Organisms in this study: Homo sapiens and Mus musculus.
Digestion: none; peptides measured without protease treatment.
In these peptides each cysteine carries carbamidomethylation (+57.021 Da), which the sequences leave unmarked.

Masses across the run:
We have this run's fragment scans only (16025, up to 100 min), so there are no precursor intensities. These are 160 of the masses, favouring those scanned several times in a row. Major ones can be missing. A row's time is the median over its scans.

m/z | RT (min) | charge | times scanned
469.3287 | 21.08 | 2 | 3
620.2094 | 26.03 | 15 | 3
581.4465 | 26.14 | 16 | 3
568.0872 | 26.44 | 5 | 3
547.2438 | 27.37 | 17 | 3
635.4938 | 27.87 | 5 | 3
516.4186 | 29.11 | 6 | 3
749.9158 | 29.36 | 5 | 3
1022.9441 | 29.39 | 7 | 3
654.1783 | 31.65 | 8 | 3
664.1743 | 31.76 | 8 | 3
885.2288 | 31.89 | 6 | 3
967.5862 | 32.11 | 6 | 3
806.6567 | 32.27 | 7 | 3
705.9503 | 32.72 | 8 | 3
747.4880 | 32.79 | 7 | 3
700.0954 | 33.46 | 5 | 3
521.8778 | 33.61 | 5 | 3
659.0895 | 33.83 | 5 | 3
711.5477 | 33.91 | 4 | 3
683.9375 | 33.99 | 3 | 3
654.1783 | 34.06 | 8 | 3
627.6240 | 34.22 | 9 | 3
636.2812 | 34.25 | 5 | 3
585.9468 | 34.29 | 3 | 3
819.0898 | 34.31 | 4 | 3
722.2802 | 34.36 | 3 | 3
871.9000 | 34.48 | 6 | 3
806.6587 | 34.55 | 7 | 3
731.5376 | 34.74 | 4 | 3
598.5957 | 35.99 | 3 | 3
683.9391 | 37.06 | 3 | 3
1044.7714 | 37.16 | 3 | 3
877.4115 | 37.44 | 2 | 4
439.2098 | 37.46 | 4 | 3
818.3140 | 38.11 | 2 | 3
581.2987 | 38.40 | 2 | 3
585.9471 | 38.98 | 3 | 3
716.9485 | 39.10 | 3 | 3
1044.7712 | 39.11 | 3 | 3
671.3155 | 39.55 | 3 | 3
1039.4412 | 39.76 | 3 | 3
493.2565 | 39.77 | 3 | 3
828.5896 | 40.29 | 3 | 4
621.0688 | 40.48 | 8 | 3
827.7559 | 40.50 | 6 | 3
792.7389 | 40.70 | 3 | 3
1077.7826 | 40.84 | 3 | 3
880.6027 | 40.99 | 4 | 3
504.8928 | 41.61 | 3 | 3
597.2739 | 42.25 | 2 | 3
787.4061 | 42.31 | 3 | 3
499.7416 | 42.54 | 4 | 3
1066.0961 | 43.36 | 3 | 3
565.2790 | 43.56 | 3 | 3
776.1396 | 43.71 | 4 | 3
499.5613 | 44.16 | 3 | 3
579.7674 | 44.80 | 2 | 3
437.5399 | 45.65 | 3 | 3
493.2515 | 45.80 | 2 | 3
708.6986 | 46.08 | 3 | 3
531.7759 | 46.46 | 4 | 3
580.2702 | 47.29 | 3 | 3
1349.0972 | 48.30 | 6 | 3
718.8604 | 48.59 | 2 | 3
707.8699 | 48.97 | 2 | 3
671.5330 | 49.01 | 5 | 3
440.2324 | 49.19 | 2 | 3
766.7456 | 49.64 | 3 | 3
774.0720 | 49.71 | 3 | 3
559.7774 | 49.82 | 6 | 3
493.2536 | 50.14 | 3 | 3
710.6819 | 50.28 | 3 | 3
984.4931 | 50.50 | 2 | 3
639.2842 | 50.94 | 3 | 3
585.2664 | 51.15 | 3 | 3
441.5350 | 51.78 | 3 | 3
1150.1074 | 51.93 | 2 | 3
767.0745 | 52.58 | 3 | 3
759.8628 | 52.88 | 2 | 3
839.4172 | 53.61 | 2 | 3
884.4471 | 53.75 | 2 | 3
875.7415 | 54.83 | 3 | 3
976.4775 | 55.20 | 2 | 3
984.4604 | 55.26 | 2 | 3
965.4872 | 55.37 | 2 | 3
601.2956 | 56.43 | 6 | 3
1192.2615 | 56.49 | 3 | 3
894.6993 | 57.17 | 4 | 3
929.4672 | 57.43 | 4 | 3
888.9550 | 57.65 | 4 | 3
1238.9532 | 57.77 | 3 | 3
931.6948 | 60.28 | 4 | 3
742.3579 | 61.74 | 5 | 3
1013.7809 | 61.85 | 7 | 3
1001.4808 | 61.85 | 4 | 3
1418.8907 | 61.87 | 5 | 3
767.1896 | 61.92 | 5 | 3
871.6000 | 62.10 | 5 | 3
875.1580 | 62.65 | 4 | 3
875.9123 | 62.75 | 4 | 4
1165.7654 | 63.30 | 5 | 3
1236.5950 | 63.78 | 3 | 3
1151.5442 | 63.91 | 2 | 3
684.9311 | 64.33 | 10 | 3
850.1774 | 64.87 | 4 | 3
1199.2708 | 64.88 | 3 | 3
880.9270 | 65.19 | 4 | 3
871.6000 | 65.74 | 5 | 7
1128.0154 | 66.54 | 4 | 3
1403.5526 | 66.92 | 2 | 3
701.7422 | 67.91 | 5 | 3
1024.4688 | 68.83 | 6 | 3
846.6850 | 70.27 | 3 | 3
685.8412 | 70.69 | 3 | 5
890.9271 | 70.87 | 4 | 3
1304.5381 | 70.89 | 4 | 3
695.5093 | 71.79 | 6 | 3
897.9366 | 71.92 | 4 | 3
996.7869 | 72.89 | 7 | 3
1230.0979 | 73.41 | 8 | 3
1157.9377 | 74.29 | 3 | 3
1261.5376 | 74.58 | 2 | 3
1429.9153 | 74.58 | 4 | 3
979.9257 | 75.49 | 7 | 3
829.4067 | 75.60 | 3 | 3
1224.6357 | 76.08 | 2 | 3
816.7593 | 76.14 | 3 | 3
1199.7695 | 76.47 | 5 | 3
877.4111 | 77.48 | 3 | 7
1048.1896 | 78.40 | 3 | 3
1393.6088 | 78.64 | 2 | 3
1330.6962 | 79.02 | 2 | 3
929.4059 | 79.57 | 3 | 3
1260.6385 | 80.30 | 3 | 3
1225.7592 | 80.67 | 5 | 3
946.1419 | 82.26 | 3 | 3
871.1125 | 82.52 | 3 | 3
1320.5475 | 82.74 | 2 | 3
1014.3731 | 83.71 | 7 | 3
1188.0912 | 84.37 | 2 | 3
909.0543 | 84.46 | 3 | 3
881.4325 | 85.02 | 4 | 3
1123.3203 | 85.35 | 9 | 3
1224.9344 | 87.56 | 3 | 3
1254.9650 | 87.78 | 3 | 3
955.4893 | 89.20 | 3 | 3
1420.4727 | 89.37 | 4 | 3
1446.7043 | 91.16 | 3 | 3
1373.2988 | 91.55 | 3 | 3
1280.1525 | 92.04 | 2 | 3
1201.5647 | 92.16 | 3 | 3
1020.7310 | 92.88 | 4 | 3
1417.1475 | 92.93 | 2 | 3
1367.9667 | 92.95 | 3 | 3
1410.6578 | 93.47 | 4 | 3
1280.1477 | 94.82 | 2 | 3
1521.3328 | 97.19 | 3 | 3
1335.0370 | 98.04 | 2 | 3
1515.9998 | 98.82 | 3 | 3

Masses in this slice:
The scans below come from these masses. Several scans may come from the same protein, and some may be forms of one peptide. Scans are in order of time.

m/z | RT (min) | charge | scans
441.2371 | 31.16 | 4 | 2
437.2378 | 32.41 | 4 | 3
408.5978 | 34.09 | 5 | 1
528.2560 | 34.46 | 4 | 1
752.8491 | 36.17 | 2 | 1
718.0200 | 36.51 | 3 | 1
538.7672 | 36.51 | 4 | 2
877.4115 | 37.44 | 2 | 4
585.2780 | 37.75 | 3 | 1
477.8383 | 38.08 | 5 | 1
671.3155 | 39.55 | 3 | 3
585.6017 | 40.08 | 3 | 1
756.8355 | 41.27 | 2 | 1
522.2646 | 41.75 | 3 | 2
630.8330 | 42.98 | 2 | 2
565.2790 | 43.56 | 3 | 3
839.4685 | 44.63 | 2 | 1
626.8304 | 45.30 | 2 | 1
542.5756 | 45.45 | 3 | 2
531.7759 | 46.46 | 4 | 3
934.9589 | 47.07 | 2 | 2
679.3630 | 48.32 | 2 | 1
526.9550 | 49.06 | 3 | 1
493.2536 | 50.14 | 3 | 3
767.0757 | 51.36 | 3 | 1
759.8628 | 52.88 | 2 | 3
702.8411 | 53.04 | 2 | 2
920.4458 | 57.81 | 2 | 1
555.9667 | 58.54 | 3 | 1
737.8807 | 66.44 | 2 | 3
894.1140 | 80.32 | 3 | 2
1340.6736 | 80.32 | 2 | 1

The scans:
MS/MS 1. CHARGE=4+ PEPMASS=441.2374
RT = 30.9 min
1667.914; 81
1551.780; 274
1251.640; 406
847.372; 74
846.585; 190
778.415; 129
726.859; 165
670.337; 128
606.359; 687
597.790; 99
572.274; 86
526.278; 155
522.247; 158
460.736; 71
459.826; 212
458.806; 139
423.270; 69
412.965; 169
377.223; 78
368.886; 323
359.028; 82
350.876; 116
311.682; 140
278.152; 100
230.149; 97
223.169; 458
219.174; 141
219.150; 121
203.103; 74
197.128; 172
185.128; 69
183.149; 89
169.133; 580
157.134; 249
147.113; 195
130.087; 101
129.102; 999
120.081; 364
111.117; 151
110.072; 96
Matched peaks: 147.113 -> y1 +K, 278.152 -> y2 +M, 377.223 -> y3 +V, 606.359 -> y5 +TK, 778.415 -> y7 +GD, 1251.640 -> y11, 726.859 -> y13²⁺ +NS, 1551.780 -> y14 +V, 412.965 -> y15⁴⁺ +P, 129.102 -> y1-H2O, 130.087 -> y1-NH3, 183.149 -> a2
Best hit: LPVNSPM[+15.9949]TKGDTKVMK
Confidence: 98%
Source protein: Chromogranin-A (Chga, P26339, Mus musculus)

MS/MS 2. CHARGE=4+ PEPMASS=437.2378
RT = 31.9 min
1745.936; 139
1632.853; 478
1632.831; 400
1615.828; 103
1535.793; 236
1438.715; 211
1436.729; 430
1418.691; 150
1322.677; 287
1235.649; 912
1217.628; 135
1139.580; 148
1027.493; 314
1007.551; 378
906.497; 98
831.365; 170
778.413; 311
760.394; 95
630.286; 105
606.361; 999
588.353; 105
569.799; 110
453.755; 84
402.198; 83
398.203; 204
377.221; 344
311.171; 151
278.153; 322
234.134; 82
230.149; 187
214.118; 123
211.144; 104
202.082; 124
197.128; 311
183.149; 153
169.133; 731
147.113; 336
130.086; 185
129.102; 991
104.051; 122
Against scan 1, this peptide measures about 16.00 Da lighter. Shared peaks include that scan's y1, y2, y3, y5 and y7. Moved by the same mass: scan 1's y11 to 1235.649, y14 to 1535.793.
Matched peaks: 147.113 -> y1 +K, 278.153 -> y2 +M, 377.221 -> y3 +V, 606.361 -> y5 +TK, 778.413 -> y7 +GD, 906.497 -> y8 +K, 453.755 -> y8²⁺, 1007.551 -> y9 +T, 569.799 -> y10²⁺ +M, 1235.649 -> y11 +P, 1322.677 -> y12 +S, 1436.729 -> y13 +N, 1535.793 -> y14 +V, 1632.853 -> y15 +P, 211.144 -> b2 +LP, 129.102 -> y1-H2O, 130.086 -> y1-NH3, 588.353 -> y5-H2O, 760.394 -> y7-H2O, 1217.628 -> y11-H2O, 1615.828 -> y15-NH3, 183.149 -> a2, 1745.936 -> parent, 169.133 -> int PV-CO, 197.128 -> int PV, 202.082 -> int NS, 214.118 -> int VN, 230.149 -> int TK, 311.171 -> int PVN, 398.203 -> int PVNS, 402.198 -> int TKGD, 104.051 -> M immonium
Best hit: LPVNSPMTKGDTKVMK
Confidence: 99%
Source protein: Chromogranin-A (Chga, P26339, Mus musculus)

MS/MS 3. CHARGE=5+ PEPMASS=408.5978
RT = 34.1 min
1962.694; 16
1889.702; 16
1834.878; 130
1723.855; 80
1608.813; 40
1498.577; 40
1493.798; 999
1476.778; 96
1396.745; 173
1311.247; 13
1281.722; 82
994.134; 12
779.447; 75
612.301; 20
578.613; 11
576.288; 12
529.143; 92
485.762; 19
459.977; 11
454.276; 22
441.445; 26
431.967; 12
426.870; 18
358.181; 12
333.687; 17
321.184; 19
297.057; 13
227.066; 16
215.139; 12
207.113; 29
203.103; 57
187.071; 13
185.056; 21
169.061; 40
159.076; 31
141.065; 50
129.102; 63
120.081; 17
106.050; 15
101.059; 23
Matched peaks: 333.687 -> y5²⁺, 779.447 -> y6 +L, 454.276 -> y7²⁺ +K, 1281.722 -> y10 +RSM, 1396.745 -> y11 +D, 1493.798 -> y12 +P, 1608.813 -> y13 +D, 1723.855 -> y14 +D, 187.071 -> b2 +EG, 1476.778 -> y12-NH3, 1834.878 -> y15-H2O, 169.061 -> b2-H2O, 159.076 -> a2, 120.081 -> F immonium
Best hit: EGEDDPDRSMKLSFRTR
Confidence: 99%
Source protein: Chromogranin-A (Chga, P26339, Mus musculus)

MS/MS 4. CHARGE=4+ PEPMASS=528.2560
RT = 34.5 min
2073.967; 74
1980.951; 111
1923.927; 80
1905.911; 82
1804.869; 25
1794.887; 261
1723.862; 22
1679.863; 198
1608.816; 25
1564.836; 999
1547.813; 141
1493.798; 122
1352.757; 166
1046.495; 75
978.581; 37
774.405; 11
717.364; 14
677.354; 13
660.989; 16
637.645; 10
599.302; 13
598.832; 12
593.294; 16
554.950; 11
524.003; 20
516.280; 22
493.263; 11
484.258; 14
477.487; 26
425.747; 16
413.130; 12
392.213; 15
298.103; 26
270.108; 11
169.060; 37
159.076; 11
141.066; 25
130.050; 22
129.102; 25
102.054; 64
Against scan 3, this peptide measures about 71.04 Da heavier. Shifted by that mass: that scan's y10 to 1352.757 (y11 here), y12 to 1564.836 (y13 here), y13 to 1679.863 (y14 here), y14 to 1794.887 (y15 here).
Matched peaks: 425.747 -> y7²⁺, 978.581 -> y8 +K, 598.832 -> y10²⁺ +SM, 1352.757 -> y11 +R, 1564.836 -> y13 +PD, 1679.863 -> y14 +D, 1794.887 -> y15 +D, 1923.927 -> y16 +E, 1980.951 -> y17 +G, 660.989 -> y17³⁺, 1547.813 -> y13-NH3, 774.405 -> y13-NH3²⁺, 1905.911 -> y16-H2O, 169.060 -> b2-H2O, 298.103 -> b3-H2O, 413.130 -> b4-H2O, 102.054 -> a1, 159.076 -> a2, 524.003 -> parent-NH3⁴⁺
Best hit: EGEDDPDRSMKLSFRTRA
Confidence: 99%
Source protein: Chromogranin-A (Chga, P26339, Mus musculus)

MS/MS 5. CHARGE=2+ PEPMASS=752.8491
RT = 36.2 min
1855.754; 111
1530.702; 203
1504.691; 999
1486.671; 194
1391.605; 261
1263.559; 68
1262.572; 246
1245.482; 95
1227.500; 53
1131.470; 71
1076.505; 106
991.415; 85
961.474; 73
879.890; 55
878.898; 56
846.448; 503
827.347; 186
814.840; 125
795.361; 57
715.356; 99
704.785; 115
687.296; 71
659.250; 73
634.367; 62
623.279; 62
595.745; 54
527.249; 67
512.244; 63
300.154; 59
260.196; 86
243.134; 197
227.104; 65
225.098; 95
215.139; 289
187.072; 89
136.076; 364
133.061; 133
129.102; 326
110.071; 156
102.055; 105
Matched peaks: 260.196 -> y2 +KL, 634.367 -> y5 +RSM, 846.448 -> y7 +PD, 961.474 -> y8 +D, 1076.505 -> y9 +D, 1262.572 -> y11 +GE, 1391.605 -> y12 +E, 243.134 -> b2 +LE, 300.154 -> b3 +G, 659.250 -> b6 +EDD, 687.296 -> b12²⁺, 623.279 -> y11-NH3²⁺, 1227.500 -> b11-H2O, 215.139 -> a2, 1504.691 -> parent, 715.356 -> int PDRSMK, 102.055 -> E immonium
Best hit: LEGEDDPDRSMKL
Confidence: 99%
Source protein: Chromogranin-A (Chga, P26339, Mus musculus)

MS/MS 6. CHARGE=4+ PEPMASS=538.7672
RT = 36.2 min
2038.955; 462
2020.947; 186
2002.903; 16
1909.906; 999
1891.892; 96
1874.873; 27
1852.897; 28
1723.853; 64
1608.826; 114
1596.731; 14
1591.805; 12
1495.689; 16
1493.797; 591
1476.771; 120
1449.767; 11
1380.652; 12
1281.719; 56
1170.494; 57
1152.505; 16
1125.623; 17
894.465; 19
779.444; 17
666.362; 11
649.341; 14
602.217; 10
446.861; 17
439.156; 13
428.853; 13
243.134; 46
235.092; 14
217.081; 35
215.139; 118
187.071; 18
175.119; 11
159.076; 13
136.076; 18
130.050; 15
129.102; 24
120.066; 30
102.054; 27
Relative to scan 3, the neutral mass is about 113.09 Da heavier. Shared peaks include that scan's y6, y10, y12, y13 and y14.
Matched peaks: 175.119 -> y1 +R, 666.362 -> y5, 779.444 -> y6 +L, 1125.623 -> y9 +SMK, 1281.719 -> y10 +R, 1493.797 -> y12 +PD, 1608.826 -> y13 +D, 1723.853 -> y14 +D, 1852.897 -> y15 +E, 1909.906 -> y16 +G, 2038.955 -> y17 +E, 243.134 -> b2 +LE, 649.341 -> y5-NH3, 1476.771 -> y12-NH3, 1591.805 -> y13-NH3, 1891.892 -> y16-H2O, 2020.947 -> y17-H2O, 215.139 -> a2, 159.076 -> int EG-CO, 187.071 -> int EG, 102.054 -> E immonium
Best hit: LEGEDDPDRSMKLSFRTR
Confidence: 99%
Source protein: Chromogranin-A (Chga, P26339, Mus musculus)

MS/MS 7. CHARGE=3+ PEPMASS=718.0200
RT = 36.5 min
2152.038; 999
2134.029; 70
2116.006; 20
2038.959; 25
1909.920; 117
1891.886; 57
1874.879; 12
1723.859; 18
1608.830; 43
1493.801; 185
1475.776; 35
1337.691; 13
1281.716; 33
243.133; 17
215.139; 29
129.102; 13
The same neutral mass as scan 6, at another charge and at about the same time. Shared peaks include scan 6's b2, y10, y12, y13, y14, y16 and y17.
Matched peaks: 1281.716 -> y10, 1493.801 -> y12 +PD, 1608.830 -> y13 +D, 1723.859 -> y14 +D, 1909.920 -> y16 +GE, 2038.959 -> y17 +E, 243.133 -> b2 +LE, 215.139 -> a2, 2152.038 -> parent
Best hit: LEGEDDPDRSMKLSFRTR
Confidence: 90%
Source protein: Chromogranin-A (Chga, P26339, Mus musculus)

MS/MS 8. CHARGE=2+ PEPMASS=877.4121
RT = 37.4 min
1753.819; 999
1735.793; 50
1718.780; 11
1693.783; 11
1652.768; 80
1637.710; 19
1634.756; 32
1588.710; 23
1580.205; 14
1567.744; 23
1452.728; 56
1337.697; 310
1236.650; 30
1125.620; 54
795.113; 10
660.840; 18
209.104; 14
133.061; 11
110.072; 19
Matched peaks: 1125.620 -> y9, 1337.697 -> y11 +PD, 1452.728 -> y12 +D, 1567.744 -> y13 +D, 1634.756 -> b14, 660.840 -> y11-NH3²⁺, 1753.819 -> parent
Best hit: GEDDPDRSMKLSFRT
Confidence: 90%
Source protein: Chromogranin-A (Chga, P26339, Mus musculus)

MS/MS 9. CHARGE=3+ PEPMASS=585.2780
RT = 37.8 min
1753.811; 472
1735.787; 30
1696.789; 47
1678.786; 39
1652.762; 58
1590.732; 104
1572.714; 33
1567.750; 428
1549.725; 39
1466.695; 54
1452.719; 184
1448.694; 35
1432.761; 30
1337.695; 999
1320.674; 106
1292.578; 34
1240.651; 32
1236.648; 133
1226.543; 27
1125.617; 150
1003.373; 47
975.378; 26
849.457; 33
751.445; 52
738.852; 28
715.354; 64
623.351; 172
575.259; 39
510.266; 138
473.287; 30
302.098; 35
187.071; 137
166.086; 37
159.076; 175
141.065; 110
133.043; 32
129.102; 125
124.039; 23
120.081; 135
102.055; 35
The same neutral mass as scan 8, at another charge and at about the same time. The peaks in common include that scan's y9, y11, y12 and y13.
Matched peaks: 510.266 -> y4, 623.351 -> y5 +L, 751.445 -> y6 +K, 1125.617 -> y9 +RSM, 1240.651 -> y10 +D, 1337.695 -> y11 +P, 1452.719 -> y12 +D, 1567.750 -> y13 +D, 1696.789 -> y14 +E, 187.071 -> b2 +GE, 302.098 -> b3 +D, 1003.373 -> b9, 102.055 -> y1-H2O, 1320.674 -> y11-NH3, 1678.786 -> y14-H2O, 1226.543 -> b11-H2O, 159.076 -> a2, 975.378 -> a9, 1753.811 -> parent, 715.354 -> int PDRSMK, 120.081 -> F immonium
Best hit: GEDDPDRSMKLSFRT
Confidence: 99%
Source protein: Chromogranin-A (Chga, P26339, Mus musculus)

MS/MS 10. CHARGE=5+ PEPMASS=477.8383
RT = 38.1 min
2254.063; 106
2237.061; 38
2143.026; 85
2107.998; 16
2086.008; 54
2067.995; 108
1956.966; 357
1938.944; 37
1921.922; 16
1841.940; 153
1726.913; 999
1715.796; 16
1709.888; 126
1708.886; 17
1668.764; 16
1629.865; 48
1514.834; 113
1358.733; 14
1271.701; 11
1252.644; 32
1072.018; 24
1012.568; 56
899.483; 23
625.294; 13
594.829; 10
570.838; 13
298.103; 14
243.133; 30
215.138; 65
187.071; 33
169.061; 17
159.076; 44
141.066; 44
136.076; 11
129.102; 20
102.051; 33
Compared with scan 6, the neutral mass is about 233.12 Da heavier. The peaks in common include that scan's b2. Shifted by that mass: that scan's y5 to 899.483 (y7 here), y6 to 1012.568 (y8 here), y9 to 1358.733 (y11 here), y10 to 1514.834 (y12 here), y12 to 1726.913 (y14 here).
Matched peaks: 899.483 -> y7, 1012.568 -> y8 +L, 570.838 -> y9²⁺ +K, 1271.701 -> y10 +M, 1358.733 -> y11 +S, 1514.834 -> y12 +R, 1629.865 -> y13 +D, 1726.913 -> y14 +P, 1841.940 -> y15 +D, 1956.966 -> y16 +D, 2086.008 -> y17 +E, 2143.026 -> y18 +G, 1072.018 -> y18²⁺, 243.133 -> b2 +LE, 1709.888 -> y14-NH3, 1938.944 -> y16-H2O, 2067.995 -> y17-H2O, 2254.063 -> y19-H2O, 215.138 -> a2, 159.076 -> int EG-CO, 169.061 -> int EG-H2O, 187.071 -> int EG, 136.076 -> Y immonium
Best hit: LEGEDDPDRSMKLSFRTRAY-[-0.9840]
Confidence: 99%
Source protein: Chromogranin-A (Chga, P26339, Mus musculus)

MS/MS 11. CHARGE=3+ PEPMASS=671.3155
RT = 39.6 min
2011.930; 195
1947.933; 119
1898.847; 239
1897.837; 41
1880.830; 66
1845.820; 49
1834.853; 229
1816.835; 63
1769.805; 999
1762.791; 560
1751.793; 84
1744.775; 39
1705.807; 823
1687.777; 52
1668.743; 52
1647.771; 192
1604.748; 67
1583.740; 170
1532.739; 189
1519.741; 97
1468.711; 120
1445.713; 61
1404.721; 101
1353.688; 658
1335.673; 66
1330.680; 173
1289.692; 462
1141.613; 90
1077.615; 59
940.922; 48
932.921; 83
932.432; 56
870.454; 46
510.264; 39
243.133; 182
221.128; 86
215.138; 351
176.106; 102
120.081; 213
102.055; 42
Against scan 7, this peptide measures about 140.11 Da lighter. The peaks in common include scan 7's b2. Moved by the same mass: scan 7's y10 to 1141.613 (y9 here), y12 to 1353.688 (y11 here), y13 to 1468.711 (y12 here), y14 to 1583.740 (y13 here), y16 to 1769.805 (y15 here).
Matched peaks: 510.264 -> y4, 1141.613 -> y9, 1353.688 -> y11 +PD, 1468.711 -> y12 +D, 1583.740 -> y13 +D, 1769.805 -> y15 +GE, 1898.847 -> y16 +E, 243.133 -> b2 +LE, 102.055 -> y1-H2O, 1077.615 -> y9-CH4SO, 1289.692 -> y11-CH4SO, 1335.673 -> y11-H2O, 1404.721 -> y12-CH4SO, 1519.741 -> y13-CH4SO, 1705.807 -> y15-CH4SO, 1751.793 -> y15-H2O, 1834.853 -> y16-CH4SO, 1880.830 -> y16-H2O, 940.922 -> y16-H2O²⁺, 215.138 -> a2, 2011.930 -> parent, 120.081 -> F immonium
Best hit: LEGEDDPDRSM[+15.9949]KLSFRT
Confidence: 90%
Source protein: Chromogranin-A (Chga, P26339, Mus musculus)

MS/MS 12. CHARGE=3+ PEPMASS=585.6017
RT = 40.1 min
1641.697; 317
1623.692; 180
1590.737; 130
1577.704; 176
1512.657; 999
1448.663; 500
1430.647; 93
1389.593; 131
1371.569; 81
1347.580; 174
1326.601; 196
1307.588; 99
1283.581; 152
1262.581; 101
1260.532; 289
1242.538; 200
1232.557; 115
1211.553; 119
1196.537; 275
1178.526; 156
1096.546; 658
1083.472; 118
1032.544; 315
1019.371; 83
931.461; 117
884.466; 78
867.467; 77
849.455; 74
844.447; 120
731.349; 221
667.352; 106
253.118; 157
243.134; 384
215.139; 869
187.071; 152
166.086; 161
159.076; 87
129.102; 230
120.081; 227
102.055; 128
Compared with scan 11, this peptide measures about 257.14 Da lighter. Recurring here: scan 11's b2. Moved by the same mass: scan 11's y4 to 253.118 (y2 here), y9 to 884.466 (y7 here), y11 to 1096.546 (y9 here), y12 to 1211.553 (y10 here), y13 to 1326.601 (y11 here).
Matched peaks: 166.086 -> y1 +F, 253.118 -> y2 +S, 884.466 -> y7, 1096.546 -> y9 +PD, 1211.553 -> y10 +D, 1326.601 -> y11 +D, 1512.657 -> y13 +GE, 1641.697 -> y14 +E, 243.134 -> b2 +LE, 1389.593 -> b12, 1032.544 -> y9-CH4SO, 1448.663 -> y13-CH4SO, 1577.704 -> y14-CH4SO, 1623.692 -> y14-H2O, 1371.569 -> b12-H2O, 215.139 -> a2, 159.076 -> int EG-CO, 187.071 -> int EG, 731.349 -> int PDRSM[+15.9949]K, 102.055 -> E immonium, 120.081 -> F immonium
Best hit: LEGEDDPDRSM[+15.9949]KLSF
Confidence: 99%
Source protein: Chromogranin-A (Chga, P26339, Mus musculus)

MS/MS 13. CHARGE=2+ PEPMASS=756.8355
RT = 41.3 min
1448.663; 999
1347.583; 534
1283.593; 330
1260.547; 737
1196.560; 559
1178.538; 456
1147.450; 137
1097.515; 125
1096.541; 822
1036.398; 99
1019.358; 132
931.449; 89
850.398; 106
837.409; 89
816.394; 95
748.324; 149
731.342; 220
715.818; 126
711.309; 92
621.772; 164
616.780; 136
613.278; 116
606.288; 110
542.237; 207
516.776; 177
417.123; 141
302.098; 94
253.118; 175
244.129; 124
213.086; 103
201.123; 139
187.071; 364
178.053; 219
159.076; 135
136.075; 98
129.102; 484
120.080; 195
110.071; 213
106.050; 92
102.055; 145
Compared with scan 12, the neutral mass is about 242.13 Da lighter. Recurring here: that scan's y2 and y9. Shifted by that mass: that scan's b12 to 1147.450 (b10 here).
Matched peaks: 253.118 -> y2 +SF, 1096.541 -> y9, 606.288 -> y10²⁺ +D, 187.071 -> b2 +GE, 302.098 -> b3 +D, 417.123 -> b4 +D, 1019.358 -> b9, 1147.450 -> b10 +K, 1260.547 -> b11 +L, 1347.583 -> b12 +S, 621.772 -> b11-H2O²⁺, 159.076 -> a2, 748.324 -> parent-NH3²⁺, 201.123 -> int LS, 213.086 -> int DP, 102.055 -> E immonium, 120.080 -> F immonium
Best hit: GEDDPDRSM[+15.9949]KLSF
Confidence: 98%
Source protein: Chromogranin-A (Chga, P26339, Mus musculus)

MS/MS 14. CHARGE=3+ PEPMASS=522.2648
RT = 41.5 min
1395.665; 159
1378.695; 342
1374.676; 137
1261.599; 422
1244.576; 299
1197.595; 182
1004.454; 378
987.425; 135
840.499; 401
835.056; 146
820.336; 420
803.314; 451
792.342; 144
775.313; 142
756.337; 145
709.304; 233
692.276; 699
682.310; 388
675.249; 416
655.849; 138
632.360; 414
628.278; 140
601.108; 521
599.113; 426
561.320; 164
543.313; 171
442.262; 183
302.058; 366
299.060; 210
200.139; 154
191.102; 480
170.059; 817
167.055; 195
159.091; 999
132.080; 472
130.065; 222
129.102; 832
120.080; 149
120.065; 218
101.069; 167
Matched peaks: 191.102 -> y2 +TA, 561.320 -> y5 +KEL, 632.360 -> y6 +A, 1378.695 -> y12, 692.276 -> b5, 820.336 -> b6 +Q, 1004.454 -> b8 +LA, 1261.599 -> b10 +KE, 1374.676 -> b11 +L, 543.313 -> y5-H2O, 628.278 -> b5-CH4SO, 675.249 -> b5-NH3, 756.337 -> b6-CH4SO, 803.314 -> b6-NH3, 987.425 -> b8-NH3, 1197.595 -> b10-CH4SO, 1244.576 -> b10-NH3, 792.342 -> a6, 200.139 -> int AK, 442.262 -> int LAKE, 101.069 -> Q immonium, 159.091 -> W immonium
Best hit: WSRM[+15.9949]DQLAKELTA
Confidence: 98%
Source protein: Chromogranin-A (Chga, P26339, Mus musculus)

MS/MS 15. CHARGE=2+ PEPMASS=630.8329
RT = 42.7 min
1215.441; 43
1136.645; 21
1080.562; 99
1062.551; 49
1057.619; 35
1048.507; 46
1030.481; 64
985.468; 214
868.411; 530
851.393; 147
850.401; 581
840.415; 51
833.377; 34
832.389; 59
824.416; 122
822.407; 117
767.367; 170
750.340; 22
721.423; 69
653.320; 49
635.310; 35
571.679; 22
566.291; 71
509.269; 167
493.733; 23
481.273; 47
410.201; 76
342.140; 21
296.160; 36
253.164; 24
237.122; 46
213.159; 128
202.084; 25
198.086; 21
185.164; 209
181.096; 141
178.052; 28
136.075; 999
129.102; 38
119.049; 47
Matched peaks: 181.096 -> y1 +Y-[-0.9840], 1048.507 -> y10, 213.159 -> b2 +VL, 721.423 -> b7, 1080.562 -> b11, 1030.481 -> y10-H2O, 1062.551 -> b11-H2O, 185.164 -> a2, 296.160 -> int PPT, 410.201 -> int PPTN, 509.269 -> int PPTNV, 566.291 -> int PPTNVG, 136.075 -> Y immonium
Best hit: VLPPTNVGSNTY-[-0.9840]
Confidence: 85%
Source protein: Islet amyloid polypeptide (Iapp, P12968, Mus musculus)

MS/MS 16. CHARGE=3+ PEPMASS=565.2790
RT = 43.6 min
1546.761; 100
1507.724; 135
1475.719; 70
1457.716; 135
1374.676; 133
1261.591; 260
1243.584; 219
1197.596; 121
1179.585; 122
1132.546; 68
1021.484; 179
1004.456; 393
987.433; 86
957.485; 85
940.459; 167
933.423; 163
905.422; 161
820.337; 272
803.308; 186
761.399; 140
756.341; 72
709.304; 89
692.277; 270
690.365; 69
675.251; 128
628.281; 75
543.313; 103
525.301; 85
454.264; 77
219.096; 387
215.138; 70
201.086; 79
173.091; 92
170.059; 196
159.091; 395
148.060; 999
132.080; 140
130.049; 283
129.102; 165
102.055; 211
Against scan 14, the neutral mass is about 129.04 Da heavier. Shared peaks include that scan's b5, b6, b8, b10 and b11. Moved by the same mass: that scan's y5 to 690.365 (y6 here), y6 to 761.399 (y7 here), y12 to 1507.724 (y13 here).
Matched peaks: 148.060 -> y1 +E, 219.096 -> y2 +A, 690.365 -> y6, 761.399 -> y7 +A, 1507.724 -> y13, 692.277 -> b5, 820.337 -> b6 +Q, 933.423 -> b7 +L, 1004.456 -> b8 +A, 1132.546 -> b9 +K, 1261.591 -> b10 +E, 1374.676 -> b11 +L, 1475.719 -> b12 +T, 1546.761 -> b13 +A, 130.049 -> y1-H2O, 201.086 -> y2-H2O, 628.281 -> b5-CH4SO, 675.251 -> b5-NH3, 756.341 -> b6-CH4SO, 803.308 -> b6-NH3, 940.459 -> b8-CH4SO, 987.433 -> b8-NH3, 1197.596 -> b10-CH4SO, 1243.584 -> b10-H2O, 1457.716 -> b12-H2O, 905.422 -> a7, 173.091 -> int TA, 215.138 -> int LT, 102.055 -> E immonium, 159.091 -> W immonium
Best hit: WSRM[+15.9949]DQLAKELTAE
Confidence: 98%
Source protein: Chromogranin-A (Chga, P26339, Mus musculus)

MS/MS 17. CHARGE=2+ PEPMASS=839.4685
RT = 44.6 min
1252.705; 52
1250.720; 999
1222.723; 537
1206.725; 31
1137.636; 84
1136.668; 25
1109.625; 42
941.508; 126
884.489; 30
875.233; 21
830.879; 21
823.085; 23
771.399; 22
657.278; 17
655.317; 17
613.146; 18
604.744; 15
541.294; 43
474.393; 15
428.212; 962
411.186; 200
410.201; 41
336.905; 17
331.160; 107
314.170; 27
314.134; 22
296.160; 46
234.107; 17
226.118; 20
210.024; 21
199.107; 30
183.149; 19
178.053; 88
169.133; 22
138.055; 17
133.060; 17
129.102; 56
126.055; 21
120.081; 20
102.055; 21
Matched peaks: 133.060 -> y1 +N, 234.107 -> y2 +T, 331.160 -> y3 +P, 428.212 -> y4 +P, 541.294 -> y5 +L, 771.399 -> b7, 884.489 -> b8 +L, 941.508 -> b9 +G, 1137.636 -> b11 +PV, 1250.720 -> b12 +L, 314.134 -> y3-NH3, 410.201 -> y4-H2O, 411.186 -> y4-NH3, 1222.723 -> a12, 199.107 -> int PT, 296.160 -> int PPT
Best hit: LVRSSNNLGPVLPPTN
Confidence: 99%
Source protein: Islet amyloid polypeptide (Iapp, P12968, Mus musculus)

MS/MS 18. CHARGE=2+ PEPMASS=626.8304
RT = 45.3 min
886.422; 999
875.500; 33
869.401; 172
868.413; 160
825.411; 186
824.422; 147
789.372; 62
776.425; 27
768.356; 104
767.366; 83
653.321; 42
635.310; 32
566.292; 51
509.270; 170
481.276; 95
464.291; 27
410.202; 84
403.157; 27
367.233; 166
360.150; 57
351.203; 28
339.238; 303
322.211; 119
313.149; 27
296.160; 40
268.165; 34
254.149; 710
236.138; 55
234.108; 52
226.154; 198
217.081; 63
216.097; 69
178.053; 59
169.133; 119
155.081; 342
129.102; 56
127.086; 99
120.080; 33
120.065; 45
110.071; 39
Matched peaks: 120.065 -> y1 +T, 234.108 -> y2 +N, 789.372 -> y8, 886.422 -> y9 +P, 155.081 -> b2 +GP, 254.149 -> b3 +V, 367.233 -> b4 +L, 776.425 -> b8, 875.500 -> b9 +V, 216.097 -> y2-H2O, 217.081 -> y2-NH3, 360.150 -> y4-H2O, 868.413 -> y9-H2O, 869.401 -> y9-NH3, 236.138 -> b3-H2O, 127.086 -> a2, 226.154 -> a3, 339.238 -> a4, 296.160 -> int PPT, 313.149 -> int PTN, 410.202 -> int PPTN, 509.270 -> int PPTNV, 566.292 -> int PPTNVG
Best hit: GPVLPPTNVGSNT
Confidence: 99%
Source protein: Islet amyloid polypeptide (Iapp, P12968, Mus musculus)

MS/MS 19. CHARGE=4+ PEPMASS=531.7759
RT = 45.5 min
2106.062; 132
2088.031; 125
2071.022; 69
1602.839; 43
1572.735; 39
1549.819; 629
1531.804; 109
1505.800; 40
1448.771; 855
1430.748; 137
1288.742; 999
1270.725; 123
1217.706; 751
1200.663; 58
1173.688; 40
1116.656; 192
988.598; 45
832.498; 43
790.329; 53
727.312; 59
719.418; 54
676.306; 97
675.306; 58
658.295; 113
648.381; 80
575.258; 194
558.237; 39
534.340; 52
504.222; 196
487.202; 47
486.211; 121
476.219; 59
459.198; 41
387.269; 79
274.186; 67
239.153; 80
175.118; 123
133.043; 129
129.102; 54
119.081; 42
Matched peaks: 175.118 -> y1 +R, 274.186 -> y2 +V, 387.269 -> y3 +L, 534.340 -> y4 +F, 648.381 -> y5 +N, 719.418 -> y6 +A, 832.498 -> y7 +L, 988.598 -> y8 +R, 1116.656 -> y9 +Q, 1217.706 -> y10 +T, 1288.742 -> y11 +A, 1448.771 -> y12 +C, 1549.819 -> y13 +T, 504.222 -> b4, 575.258 -> b5 +A, 676.306 -> b6 +T, 1270.725 -> y11-H2O, 1531.804 -> y13-H2O, 1602.839 -> y14-H2O, 486.211 -> b4-H2O, 558.237 -> b5-NH3, 658.295 -> b6-H2O, 1572.735 -> b14-H2O, 133.043 -> C(cam) immonium
Best hit: KCNTATCATQRLANFLVR
Confidence: 99%
Source protein: Islet amyloid polypeptide (Iapp, P12968, Mus musculus)

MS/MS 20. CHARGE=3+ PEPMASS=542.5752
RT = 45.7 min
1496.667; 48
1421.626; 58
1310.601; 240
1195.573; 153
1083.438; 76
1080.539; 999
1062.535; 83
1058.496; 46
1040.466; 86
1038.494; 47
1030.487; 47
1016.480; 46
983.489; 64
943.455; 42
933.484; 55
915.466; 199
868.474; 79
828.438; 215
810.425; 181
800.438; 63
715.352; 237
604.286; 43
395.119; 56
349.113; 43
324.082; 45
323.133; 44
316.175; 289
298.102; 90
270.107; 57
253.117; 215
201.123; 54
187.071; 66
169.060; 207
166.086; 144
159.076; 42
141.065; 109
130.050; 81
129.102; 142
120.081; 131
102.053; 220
Compared with scan 3, the neutral mass is about 413.25 Da lighter. Recurring here: that scan's b2. Shifted by that mass: scan 3's y10 to 868.474 (y7 here), y11 to 983.489 (y8 here), y12 to 1080.539 (y9 here), y13 to 1195.573 (y10 here), y14 to 1310.601 (y11 here).
Matched peaks: 166.086 -> y1 +F, 253.117 -> y2 +S, 868.474 -> y7, 983.489 -> y8 +D, 1080.539 -> y9 +P, 1195.573 -> y10 +D, 1310.601 -> y11 +D, 1496.667 -> y13 +GE, 187.071 -> b2 +EG, 1062.535 -> y9-H2O, 1421.626 -> y12-H2O, 169.060 -> b2-H2O, 298.102 -> b3-H2O, 159.076 -> a2, 201.123 -> int LS, 715.352 -> int PDRSMK, 120.081 -> F immonium
Best hit: EGEDDPDRSMKLSF
Confidence: 99%
Source protein: Chromogranin-A (Chga, P26339, Mus musculus)

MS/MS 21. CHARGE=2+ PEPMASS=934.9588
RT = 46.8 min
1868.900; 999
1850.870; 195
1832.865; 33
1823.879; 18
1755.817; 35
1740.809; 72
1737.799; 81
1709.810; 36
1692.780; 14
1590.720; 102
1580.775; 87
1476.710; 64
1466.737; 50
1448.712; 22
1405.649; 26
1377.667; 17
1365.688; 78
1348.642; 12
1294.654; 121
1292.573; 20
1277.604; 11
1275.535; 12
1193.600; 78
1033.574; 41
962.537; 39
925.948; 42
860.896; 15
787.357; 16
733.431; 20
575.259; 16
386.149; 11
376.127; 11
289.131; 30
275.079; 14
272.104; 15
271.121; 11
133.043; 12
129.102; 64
Against scan 19, the neutral mass is about 255.17 Da lighter. Recurring here: that scan's b5. Shifted by that mass: scan 19's y8 to 733.431 (y6 here), y10 to 962.537 (y8 here), y11 to 1033.574 (y9 here), y12 to 1193.600 (y10 here), y13 to 1294.654 (y11 here).
Matched peaks: 733.431 -> y6, 962.537 -> y8 +TQ, 1033.574 -> y9 +A, 1193.600 -> y10 +C, 1294.654 -> y11 +T, 1365.688 -> y12 +A, 1466.737 -> y13 +T, 1580.775 -> y14 +N, 1740.809 -> y15 +C, 289.131 -> b2 +KC, 575.259 -> b5 +NTA, 1292.573 -> b11, 1405.649 -> b12 +L, 1476.710 -> b13 +A, 1737.799 -> b15 +NF, 1448.712 -> y13-H2O, 271.121 -> b2-H2O, 272.104 -> b2-NH3, 386.149 -> b3-NH3, 787.357 -> b14-NH3²⁺, 860.896 -> b15-NH3²⁺, 1377.667 -> a12, 1709.810 -> a15, 925.948 -> parent-H2O²⁺, 1868.900 -> parent, 275.079 -> int CN, 376.127 -> int CNT, 133.043 -> C(cam) immonium
Best hit: KCNTATCATQRLANFL
Confidence: 99%
Source protein: Islet amyloid polypeptide (Iapp, P12968, Mus musculus)

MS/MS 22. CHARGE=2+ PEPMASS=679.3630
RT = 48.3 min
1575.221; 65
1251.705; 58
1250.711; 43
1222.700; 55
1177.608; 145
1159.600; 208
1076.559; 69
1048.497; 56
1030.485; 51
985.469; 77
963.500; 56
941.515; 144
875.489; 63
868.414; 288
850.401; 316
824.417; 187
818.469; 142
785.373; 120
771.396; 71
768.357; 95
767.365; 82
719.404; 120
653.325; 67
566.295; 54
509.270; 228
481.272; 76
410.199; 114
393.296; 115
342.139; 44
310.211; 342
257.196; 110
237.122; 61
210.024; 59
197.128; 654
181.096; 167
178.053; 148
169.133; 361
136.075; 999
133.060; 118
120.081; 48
Against scan 15, this peptide measures about 97.06 Da heavier. Recurring here: that scan's y1 and y10. Moved by the same mass: that scan's b2 to 310.211 (b3 here), b7 to 818.469 (b8 here), b11 to 1177.608 (b12 here).
Matched peaks: 181.096 -> y1 +Y-[-0.9840], 1048.497 -> y10, 197.128 -> b2 +PV, 310.211 -> b3 +L, 719.404 -> b7, 818.469 -> b8 +V, 875.489 -> b9 +G, 1076.559 -> b11 +SN, 1177.608 -> b12 +T, 1030.485 -> y10-H2O, 1159.600 -> b12-H2O, 169.133 -> a2, 410.199 -> int PPTN, 509.270 -> int PPTNV, 136.075 -> Y immonium
Best hit: PVLPPTNVGSNTY-[-0.9840]
Confidence: 90%
Source protein: Islet amyloid polypeptide (Iapp, P12968, Mus musculus)

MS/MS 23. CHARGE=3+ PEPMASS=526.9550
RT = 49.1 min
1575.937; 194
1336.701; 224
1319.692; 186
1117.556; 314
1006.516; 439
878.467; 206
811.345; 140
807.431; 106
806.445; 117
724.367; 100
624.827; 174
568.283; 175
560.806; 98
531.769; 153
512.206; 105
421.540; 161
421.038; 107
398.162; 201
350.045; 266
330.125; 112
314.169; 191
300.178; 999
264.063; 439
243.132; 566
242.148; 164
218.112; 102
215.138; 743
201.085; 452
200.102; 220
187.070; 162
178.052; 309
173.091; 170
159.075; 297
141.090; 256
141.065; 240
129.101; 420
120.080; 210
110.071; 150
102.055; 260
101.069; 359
Matched peaks: 218.112 -> y2 +QA, 1336.701 -> y12, 243.132 -> b2 +IE, 314.169 -> b3 +A, 624.827 -> b11²⁺, 200.102 -> y2-H2O, 201.085 -> y2-NH3, 1006.516 -> y9-NH3, 1319.692 -> y12-NH3, 215.138 -> a2, 330.125 -> int EAE, 101.069 -> Q immonium, 102.055 -> E immonium, 110.071 -> H immonium
Best hit: IEAELEKVAHQLQA
Confidence: 90%
Source protein: Chromogranin-A (Chga, P26339, Mus musculus)

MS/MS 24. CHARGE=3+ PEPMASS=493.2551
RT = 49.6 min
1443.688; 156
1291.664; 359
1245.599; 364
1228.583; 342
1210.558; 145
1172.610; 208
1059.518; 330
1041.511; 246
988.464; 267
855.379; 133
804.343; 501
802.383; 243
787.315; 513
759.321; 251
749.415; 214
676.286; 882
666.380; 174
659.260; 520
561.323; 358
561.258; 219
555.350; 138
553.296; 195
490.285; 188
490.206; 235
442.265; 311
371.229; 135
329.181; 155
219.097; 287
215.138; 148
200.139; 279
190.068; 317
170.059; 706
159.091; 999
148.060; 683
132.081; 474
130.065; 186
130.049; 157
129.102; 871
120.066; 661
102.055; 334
Matched peaks: 120.066 -> y1 +T, 490.285 -> y4 +KEL, 561.323 -> y5 +A, 1291.664 -> y11, 561.258 -> b4, 676.286 -> b5 +D, 804.343 -> b6 +Q, 988.464 -> b8 +LA, 1245.599 -> b10 +KE, 102.055 -> y1-H2O, 215.138 -> y2-H2O, 659.260 -> b5-NH3, 787.315 -> b6-NH3, 1228.583 -> b10-NH3, 200.139 -> int AK, 329.181 -> int AKE, 371.229 -> int KEL, 442.265 -> int LAKE, 490.206 -> int SRMD, 159.091 -> W immonium
Best hit: WSRMDQLAKELT
Confidence: 99%
Source protein: Chromogranin-A (Chga, P26339, Mus musculus)

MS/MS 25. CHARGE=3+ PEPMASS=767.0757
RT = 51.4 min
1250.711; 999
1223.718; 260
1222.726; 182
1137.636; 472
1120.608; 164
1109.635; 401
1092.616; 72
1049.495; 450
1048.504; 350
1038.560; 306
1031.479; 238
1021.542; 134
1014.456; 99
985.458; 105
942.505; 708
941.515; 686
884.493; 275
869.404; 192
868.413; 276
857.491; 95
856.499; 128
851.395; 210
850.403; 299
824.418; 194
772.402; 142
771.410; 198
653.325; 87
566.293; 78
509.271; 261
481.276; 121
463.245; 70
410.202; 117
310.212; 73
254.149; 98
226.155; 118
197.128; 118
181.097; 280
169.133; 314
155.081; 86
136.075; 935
Compared with scan 17, the neutral mass is about 621.28 Da heavier. The peaks in common include that scan's b7, b8, b9, b11 and b12. Moved by the same mass: scan 17's y4 to 1049.495 (y10 here).
Matched peaks: 1049.495 -> y10, 771.410 -> b7, 884.493 -> b8 +L, 941.515 -> b9 +G, 1038.560 -> b10 +P, 1137.636 -> b11 +V, 1250.711 -> b12 +L, 1031.479 -> y10-H2O, 1021.542 -> b10-NH3, 1120.608 -> b11-NH3, 856.499 -> a8, 1109.635 -> a11, 1222.726 -> a12, 155.081 -> int GP, 169.133 -> int PV-CO, 197.128 -> int PV, 254.149 -> int GPV, 310.212 -> int PVL, 410.202 -> int PPTN, 509.271 -> int PPTNV, 566.293 -> int PPTNVG, 136.075 -> Y immonium
Best hit: LVRSSNNLGPVLPPTNVGSNTY
Confidence: 90%
Source protein: Islet amyloid polypeptide (Iapp, P12968, Mus musculus)

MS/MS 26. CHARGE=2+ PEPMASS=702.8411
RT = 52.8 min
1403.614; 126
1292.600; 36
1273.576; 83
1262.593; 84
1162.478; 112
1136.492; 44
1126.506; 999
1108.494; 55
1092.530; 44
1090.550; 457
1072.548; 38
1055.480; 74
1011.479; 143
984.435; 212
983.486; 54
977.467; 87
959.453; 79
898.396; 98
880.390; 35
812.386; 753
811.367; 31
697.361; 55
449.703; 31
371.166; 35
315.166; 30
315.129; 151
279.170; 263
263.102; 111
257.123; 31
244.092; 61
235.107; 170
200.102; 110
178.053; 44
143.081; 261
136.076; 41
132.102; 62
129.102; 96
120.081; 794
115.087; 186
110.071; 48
Matched peaks: 132.102 -> y1 +L, 279.170 -> y2 +F, 1090.550 -> y9, 1262.593 -> y11 +GD, 143.081 -> b2 +AA, 200.102 -> b3 +G, 315.129 -> b4 +D, 811.367 -> b8, 898.396 -> b9 +S, 449.703 -> b9²⁺, 1011.479 -> b10 +L, 1126.506 -> b11 +D, 1273.576 -> b12 +F, 1072.548 -> y9-H2O, 880.390 -> b9-H2O, 1108.494 -> b11-H2O, 115.087 -> a2, 983.486 -> a10, 235.107 -> int DF-CO, 244.092 -> int AGD, 263.102 -> int DF, 697.361 -> int PNRESL, 120.081 -> F immonium
Best hit: AAGDPNRESLDFL
Confidence: 99%
Source protein: Islet amyloid polypeptide (Iapp, P12968, Mus musculus)

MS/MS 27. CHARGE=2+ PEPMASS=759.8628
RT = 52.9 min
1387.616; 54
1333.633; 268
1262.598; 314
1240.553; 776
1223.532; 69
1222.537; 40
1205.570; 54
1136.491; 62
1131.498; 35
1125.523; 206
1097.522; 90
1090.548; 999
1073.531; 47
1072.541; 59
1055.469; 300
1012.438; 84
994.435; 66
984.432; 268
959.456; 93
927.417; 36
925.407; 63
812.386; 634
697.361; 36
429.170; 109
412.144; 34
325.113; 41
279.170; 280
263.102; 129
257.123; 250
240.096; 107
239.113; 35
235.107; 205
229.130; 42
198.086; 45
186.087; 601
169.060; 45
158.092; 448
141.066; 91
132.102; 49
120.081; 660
Against scan 26, the neutral mass is about 114.04 Da heavier. Shared peaks include that scan's y1, y2, y9 and y11. Moved by the same mass: scan 26's b2 to 257.123 (b3 here), b4 to 429.170 (b5 here), b8 to 925.407 (b9 here), b9 to 1012.438 (b10 here), b10 to 1125.523 (b11 here).
Matched peaks: 132.102 -> y1 +L, 279.170 -> y2 +F, 1090.548 -> y9, 1205.570 -> y10 +D, 1262.598 -> y11 +G, 1333.633 -> y12 +A, 186.087 -> b2 +NA, 257.123 -> b3 +A, 429.170 -> b5 +GD, 925.407 -> b9, 1012.438 -> b10 +S, 1125.523 -> b11 +L, 1240.553 -> b12 +D, 1387.616 -> b13 +F, 1072.541 -> y9-H2O, 1073.531 -> y9-NH3, 169.060 -> b2-NH3, 239.113 -> b3-H2O, 240.096 -> b3-NH3, 412.144 -> b5-NH3, 994.435 -> b10-H2O, 1222.537 -> b12-H2O, 1223.532 -> b12-NH3, 158.092 -> a2, 229.130 -> a3, 1097.522 -> a11, 235.107 -> int DF-CO, 263.102 -> int DF, 697.361 -> int PNRESL, 120.081 -> F immonium
Best hit: NAAGDPNRESLDFL
Confidence: 99%
Source protein: Islet amyloid polypeptide (Iapp, P12968, Mus musculus)

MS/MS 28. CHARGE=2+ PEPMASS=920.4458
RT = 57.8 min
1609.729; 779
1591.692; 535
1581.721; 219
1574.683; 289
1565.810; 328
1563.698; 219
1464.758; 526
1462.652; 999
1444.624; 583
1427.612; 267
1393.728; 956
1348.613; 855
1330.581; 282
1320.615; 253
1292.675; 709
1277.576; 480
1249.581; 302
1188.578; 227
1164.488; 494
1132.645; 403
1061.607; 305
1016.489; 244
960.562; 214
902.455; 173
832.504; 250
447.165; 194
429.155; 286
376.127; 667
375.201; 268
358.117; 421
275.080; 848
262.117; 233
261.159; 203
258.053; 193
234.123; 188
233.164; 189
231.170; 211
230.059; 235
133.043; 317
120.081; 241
Matched peaks: 231.170 -> y2 +LV, 832.504 -> y7, 960.562 -> y8 +Q, 1061.607 -> y9 +T, 1132.645 -> y10 +A, 1292.675 -> y11 +C, 1393.728 -> y12 +T, 1464.758 -> y13 +A, 1565.810 -> y14 +T, 275.080 -> b2 +CN, 376.127 -> b3 +T, 447.165 -> b4 +A, 1164.488 -> b10, 1277.576 -> b11 +L, 1348.613 -> b12 +A, 1462.652 -> b13 +N, 1609.729 -> b14 +F, 258.053 -> b2-NH3, 358.117 -> b3-H2O, 429.155 -> b4-H2O, 1591.692 -> b14-H2O, 133.043 -> a1, 1249.581 -> a11, 1320.615 -> a12, 1581.721 -> a14, 233.164 -> int FL-CO, 234.123 -> int NF-CO, 261.159 -> int FL, 262.117 -> int NF, 375.201 -> int NFL, 120.081 -> F immonium
Best hit: CNTATCATQRLANFLV
Confidence: 99%
Source protein: Islet amyloid polypeptide (Iapp, P12968, Mus musculus)

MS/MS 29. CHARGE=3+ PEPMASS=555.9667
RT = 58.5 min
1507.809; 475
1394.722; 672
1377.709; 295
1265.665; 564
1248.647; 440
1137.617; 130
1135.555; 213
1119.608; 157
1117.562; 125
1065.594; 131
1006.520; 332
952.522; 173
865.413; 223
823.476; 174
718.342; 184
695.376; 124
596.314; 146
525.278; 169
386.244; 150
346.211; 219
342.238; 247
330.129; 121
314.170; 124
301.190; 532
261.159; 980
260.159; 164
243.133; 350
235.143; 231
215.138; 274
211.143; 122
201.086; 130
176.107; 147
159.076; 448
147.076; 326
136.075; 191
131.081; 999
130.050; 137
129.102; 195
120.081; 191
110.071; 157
Matched peaks: 147.076 -> y1 +Q, 260.159 -> y2 +L, 525.278 -> y4 +HQ, 596.314 -> y5 +A, 695.376 -> y6 +V, 823.476 -> y7 +K, 952.522 -> y8 +E, 1065.594 -> y9 +L, 1394.722 -> y12 +EAE, 1507.809 -> y13 +I, 159.076 -> b2 +SA, 130.050 -> y1-NH3, 243.133 -> y2-NH3, 1248.647 -> y11-NH3, 1377.709 -> y12-NH3, 131.081 -> a2, 201.086 -> int EA, 314.170 -> int AIE, 330.129 -> int EAE, 110.071 -> H immonium
Best hit: SAIEAELEKVAHQLQ
Confidence: 99%
Source protein: Chromogranin-A (Chga, P26339, Mus musculus)

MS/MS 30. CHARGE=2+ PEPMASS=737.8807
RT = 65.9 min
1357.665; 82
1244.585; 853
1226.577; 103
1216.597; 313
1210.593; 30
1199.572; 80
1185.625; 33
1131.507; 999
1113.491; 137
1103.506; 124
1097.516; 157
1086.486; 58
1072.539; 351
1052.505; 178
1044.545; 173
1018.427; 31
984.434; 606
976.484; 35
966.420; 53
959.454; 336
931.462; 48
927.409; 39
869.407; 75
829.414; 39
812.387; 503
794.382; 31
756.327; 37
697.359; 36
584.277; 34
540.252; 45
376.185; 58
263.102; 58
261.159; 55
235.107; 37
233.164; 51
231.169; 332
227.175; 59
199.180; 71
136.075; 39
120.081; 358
Matched peaks: 231.169 -> y2 +LV, 540.252 -> b5, 756.327 -> b7 +ES, 869.407 -> b8 +L, 984.434 -> b9 +D, 1131.507 -> b10 +F, 1244.585 -> b11 +L, 1357.665 -> b12 +L, 966.420 -> b9-H2O, 1113.491 -> b10-H2O, 1226.577 -> b11-H2O, 1103.506 -> a10, 1216.597 -> a11, 199.180 -> int LL-CO, 227.175 -> int LL, 233.164 -> int FL-CO, 235.107 -> int DF-CO, 261.159 -> int FL, 263.102 -> int DF, 376.185 -> int LDF, 584.277 -> int PNRES, 697.359 -> int PNRESL, 120.081 -> F immonium
Best hit: GDPNRESLDFLLV
Confidence: 99%
Source protein: Islet amyloid polypeptide (Iapp, P12968, Mus musculus)

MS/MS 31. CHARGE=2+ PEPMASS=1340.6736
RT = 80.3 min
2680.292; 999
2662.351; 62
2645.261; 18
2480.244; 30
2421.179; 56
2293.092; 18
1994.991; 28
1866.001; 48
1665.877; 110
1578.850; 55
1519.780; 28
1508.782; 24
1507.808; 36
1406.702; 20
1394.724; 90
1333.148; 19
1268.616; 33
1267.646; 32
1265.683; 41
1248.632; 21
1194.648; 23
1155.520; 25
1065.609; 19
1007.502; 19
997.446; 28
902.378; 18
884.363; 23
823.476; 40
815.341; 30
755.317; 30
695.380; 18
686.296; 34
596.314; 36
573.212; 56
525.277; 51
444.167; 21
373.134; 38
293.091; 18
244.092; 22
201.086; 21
Compared with scan 29, this peptide measures about 1014.45 Da heavier. The peaks in common include scan 29's y4, y5, y6, y7, y9, y12 and y13.
Matched peaks: 525.277 -> y4, 596.314 -> y5 +A, 695.380 -> y6 +V, 823.476 -> y7 +K, 1065.609 -> y9 +LE, 1194.648 -> y10 +E, 1265.683 -> y11 +A, 1394.724 -> y12 +E, 1507.808 -> y13 +I, 1578.850 -> y14 +A, 1665.877 -> y15 +S, 1866.001 -> y17 +SL, 2480.244 -> y22, 201.086 -> b2 +AE, 444.167 -> b4 +DQ, 573.212 -> b5 +E, 686.296 -> b6 +L, 815.341 -> b7 +E, 902.378 -> b8 +S, 2293.092 -> b21, 2421.179 -> b22 +Q, 1267.646 -> b23²⁺ +L, 884.363 -> b8-H2O, 997.446 -> b9-H2O, 1155.520 -> b11-H2O, 244.092 -> int DQ, 373.134 -> int EDQ
Best hit: AEDQELESLSAIEAELEKVAHQLQ
Confidence: 99%
Source protein: Chromogranin-A (Chga, P26339, Mus musculus)

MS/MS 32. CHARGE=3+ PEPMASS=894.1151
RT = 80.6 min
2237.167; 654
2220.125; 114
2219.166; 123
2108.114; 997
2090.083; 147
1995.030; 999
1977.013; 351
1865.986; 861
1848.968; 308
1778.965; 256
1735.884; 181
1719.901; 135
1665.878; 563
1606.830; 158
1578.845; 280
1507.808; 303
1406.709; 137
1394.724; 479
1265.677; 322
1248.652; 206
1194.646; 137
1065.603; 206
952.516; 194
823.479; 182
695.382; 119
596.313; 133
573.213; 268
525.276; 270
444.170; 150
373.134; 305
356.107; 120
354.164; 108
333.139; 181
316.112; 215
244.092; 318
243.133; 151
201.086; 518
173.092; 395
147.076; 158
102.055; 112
Same neutral mass as scan 31, at another charge and at about the same time. Shared peaks include that scan's y9, y10, y11, y12, y13, y14, y15 and y17.
Matched peaks: 147.076 -> y1 +Q, 525.276 -> y4 +HQL, 596.313 -> y5 +A, 695.382 -> y6 +V, 823.479 -> y7 +K, 952.516 -> y8 +E, 1065.603 -> y9 +L, 1194.646 -> y10 +E, 1265.677 -> y11 +A, 1394.724 -> y12 +E, 1507.808 -> y13 +I, 1578.845 -> y14 +A, 1665.878 -> y15 +S, 1778.965 -> y16 +L, 1865.986 -> y17 +S, 1995.030 -> y18 +E, 2108.114 -> y19 +L, 2237.167 -> y20 +E, 201.086 -> b2 +AE, 316.112 -> b3 +D, 444.170 -> b4 +Q, 573.213 -> b5 +E, 243.133 -> y2-NH3, 1248.652 -> y11-NH3, 1848.968 -> y17-NH3, 1977.013 -> y18-H2O, 2219.166 -> y20-H2O, 2220.125 -> y20-NH3, 173.092 -> a2, 244.092 -> int DQ, 373.134 -> int EDQ, 102.055 -> E immonium
Best hit: AEDQELESLSAIEAELEKVAHQLQ
Confidence: 99%
Source protein: Chromogranin-A (Chga, P26339, Mus musculus)

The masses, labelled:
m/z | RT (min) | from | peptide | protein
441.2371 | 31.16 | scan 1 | LPVNSPM[+15.9949]TKGDTKVMK | Chga
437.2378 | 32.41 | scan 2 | LPVNSPMTKGDTKVMK | Chga
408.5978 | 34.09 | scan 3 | EGEDDPDRSMKLSFRTR | Chga
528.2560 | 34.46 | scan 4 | EGEDDPDRSMKLSFRTRA | Chga
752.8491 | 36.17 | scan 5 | LEGEDDPDRSMKL | Chga
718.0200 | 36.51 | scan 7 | LEGEDDPDRSMKLSFRTR | Chga
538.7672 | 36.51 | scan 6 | LEGEDDPDRSMKLSFRTR | Chga
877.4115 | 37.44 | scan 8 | GEDDPDRSMKLSFRT | Chga
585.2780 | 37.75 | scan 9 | GEDDPDRSMKLSFRT | Chga
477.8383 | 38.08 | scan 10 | LEGEDDPDRSMKLSFRTRAY-[-0.9840] | Chga
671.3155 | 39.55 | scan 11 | LEGEDDPDRSM[+15.9949]KLSFRT | Chga
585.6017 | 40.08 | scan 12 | LEGEDDPDRSM[+15.9949]KLSF | Chga
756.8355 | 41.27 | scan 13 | GEDDPDRSM[+15.9949]KLSF | Chga
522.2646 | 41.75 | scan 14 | WSRM[+15.9949]DQLAKELTA | Chga
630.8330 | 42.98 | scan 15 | VLPPTNVGSNTY-[-0.9840] | Iapp
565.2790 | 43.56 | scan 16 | WSRM[+15.9949]DQLAKELTAE | Chga
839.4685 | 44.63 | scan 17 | LVRSSNNLGPVLPPTN | Iapp
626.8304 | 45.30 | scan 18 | GPVLPPTNVGSNT | Iapp
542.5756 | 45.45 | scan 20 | EGEDDPDRSMKLSF | Chga
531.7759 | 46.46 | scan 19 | KCNTATCATQRLANFLVR | Iapp
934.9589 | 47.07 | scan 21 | KCNTATCATQRLANFL | Iapp
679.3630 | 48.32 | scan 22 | PVLPPTNVGSNTY-[-0.9840] | Iapp
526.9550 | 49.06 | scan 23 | IEAELEKVAHQLQA | Chga
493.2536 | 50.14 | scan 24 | WSRMDQLAKELT | Chga
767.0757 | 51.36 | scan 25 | LVRSSNNLGPVLPPTNVGSNTY | Iapp
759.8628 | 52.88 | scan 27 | NAAGDPNRESLDFL | Iapp
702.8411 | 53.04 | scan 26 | AAGDPNRESLDFL | Iapp
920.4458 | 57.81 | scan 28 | CNTATCATQRLANFLV | Iapp
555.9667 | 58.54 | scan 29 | SAIEAELEKVAHQLQ | Chga
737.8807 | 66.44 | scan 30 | GDPNRESLDFLLV | Iapp
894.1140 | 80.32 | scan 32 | AEDQELESLSAIEAELEKVAHQLQ | Chga
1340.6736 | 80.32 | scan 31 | AEDQELESLSAIEAELEKVAHQLQ | Chga

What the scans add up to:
- Scans 1, 2, 3, 4, 5, 6, 7, 8, 9, 10, 11, 12, 13, 14, 16, 20, 23, 24, 29, 31 and 32: 17 peptides of Chromogranin-A (Chga, P26339, Mus musculus). These scans cover residues 19-34, 358-371, 374-393 and 435-459 of its 463 residues.
- Scans 15, 17, 18, 19, 21, 22, 25, 26, 27, 28 and 30: 11 peptides of Islet amyloid polypeptide (Iapp, P12968, Mus musculus). These scans cover residues 38-74 and 78-93 of its 93 residues.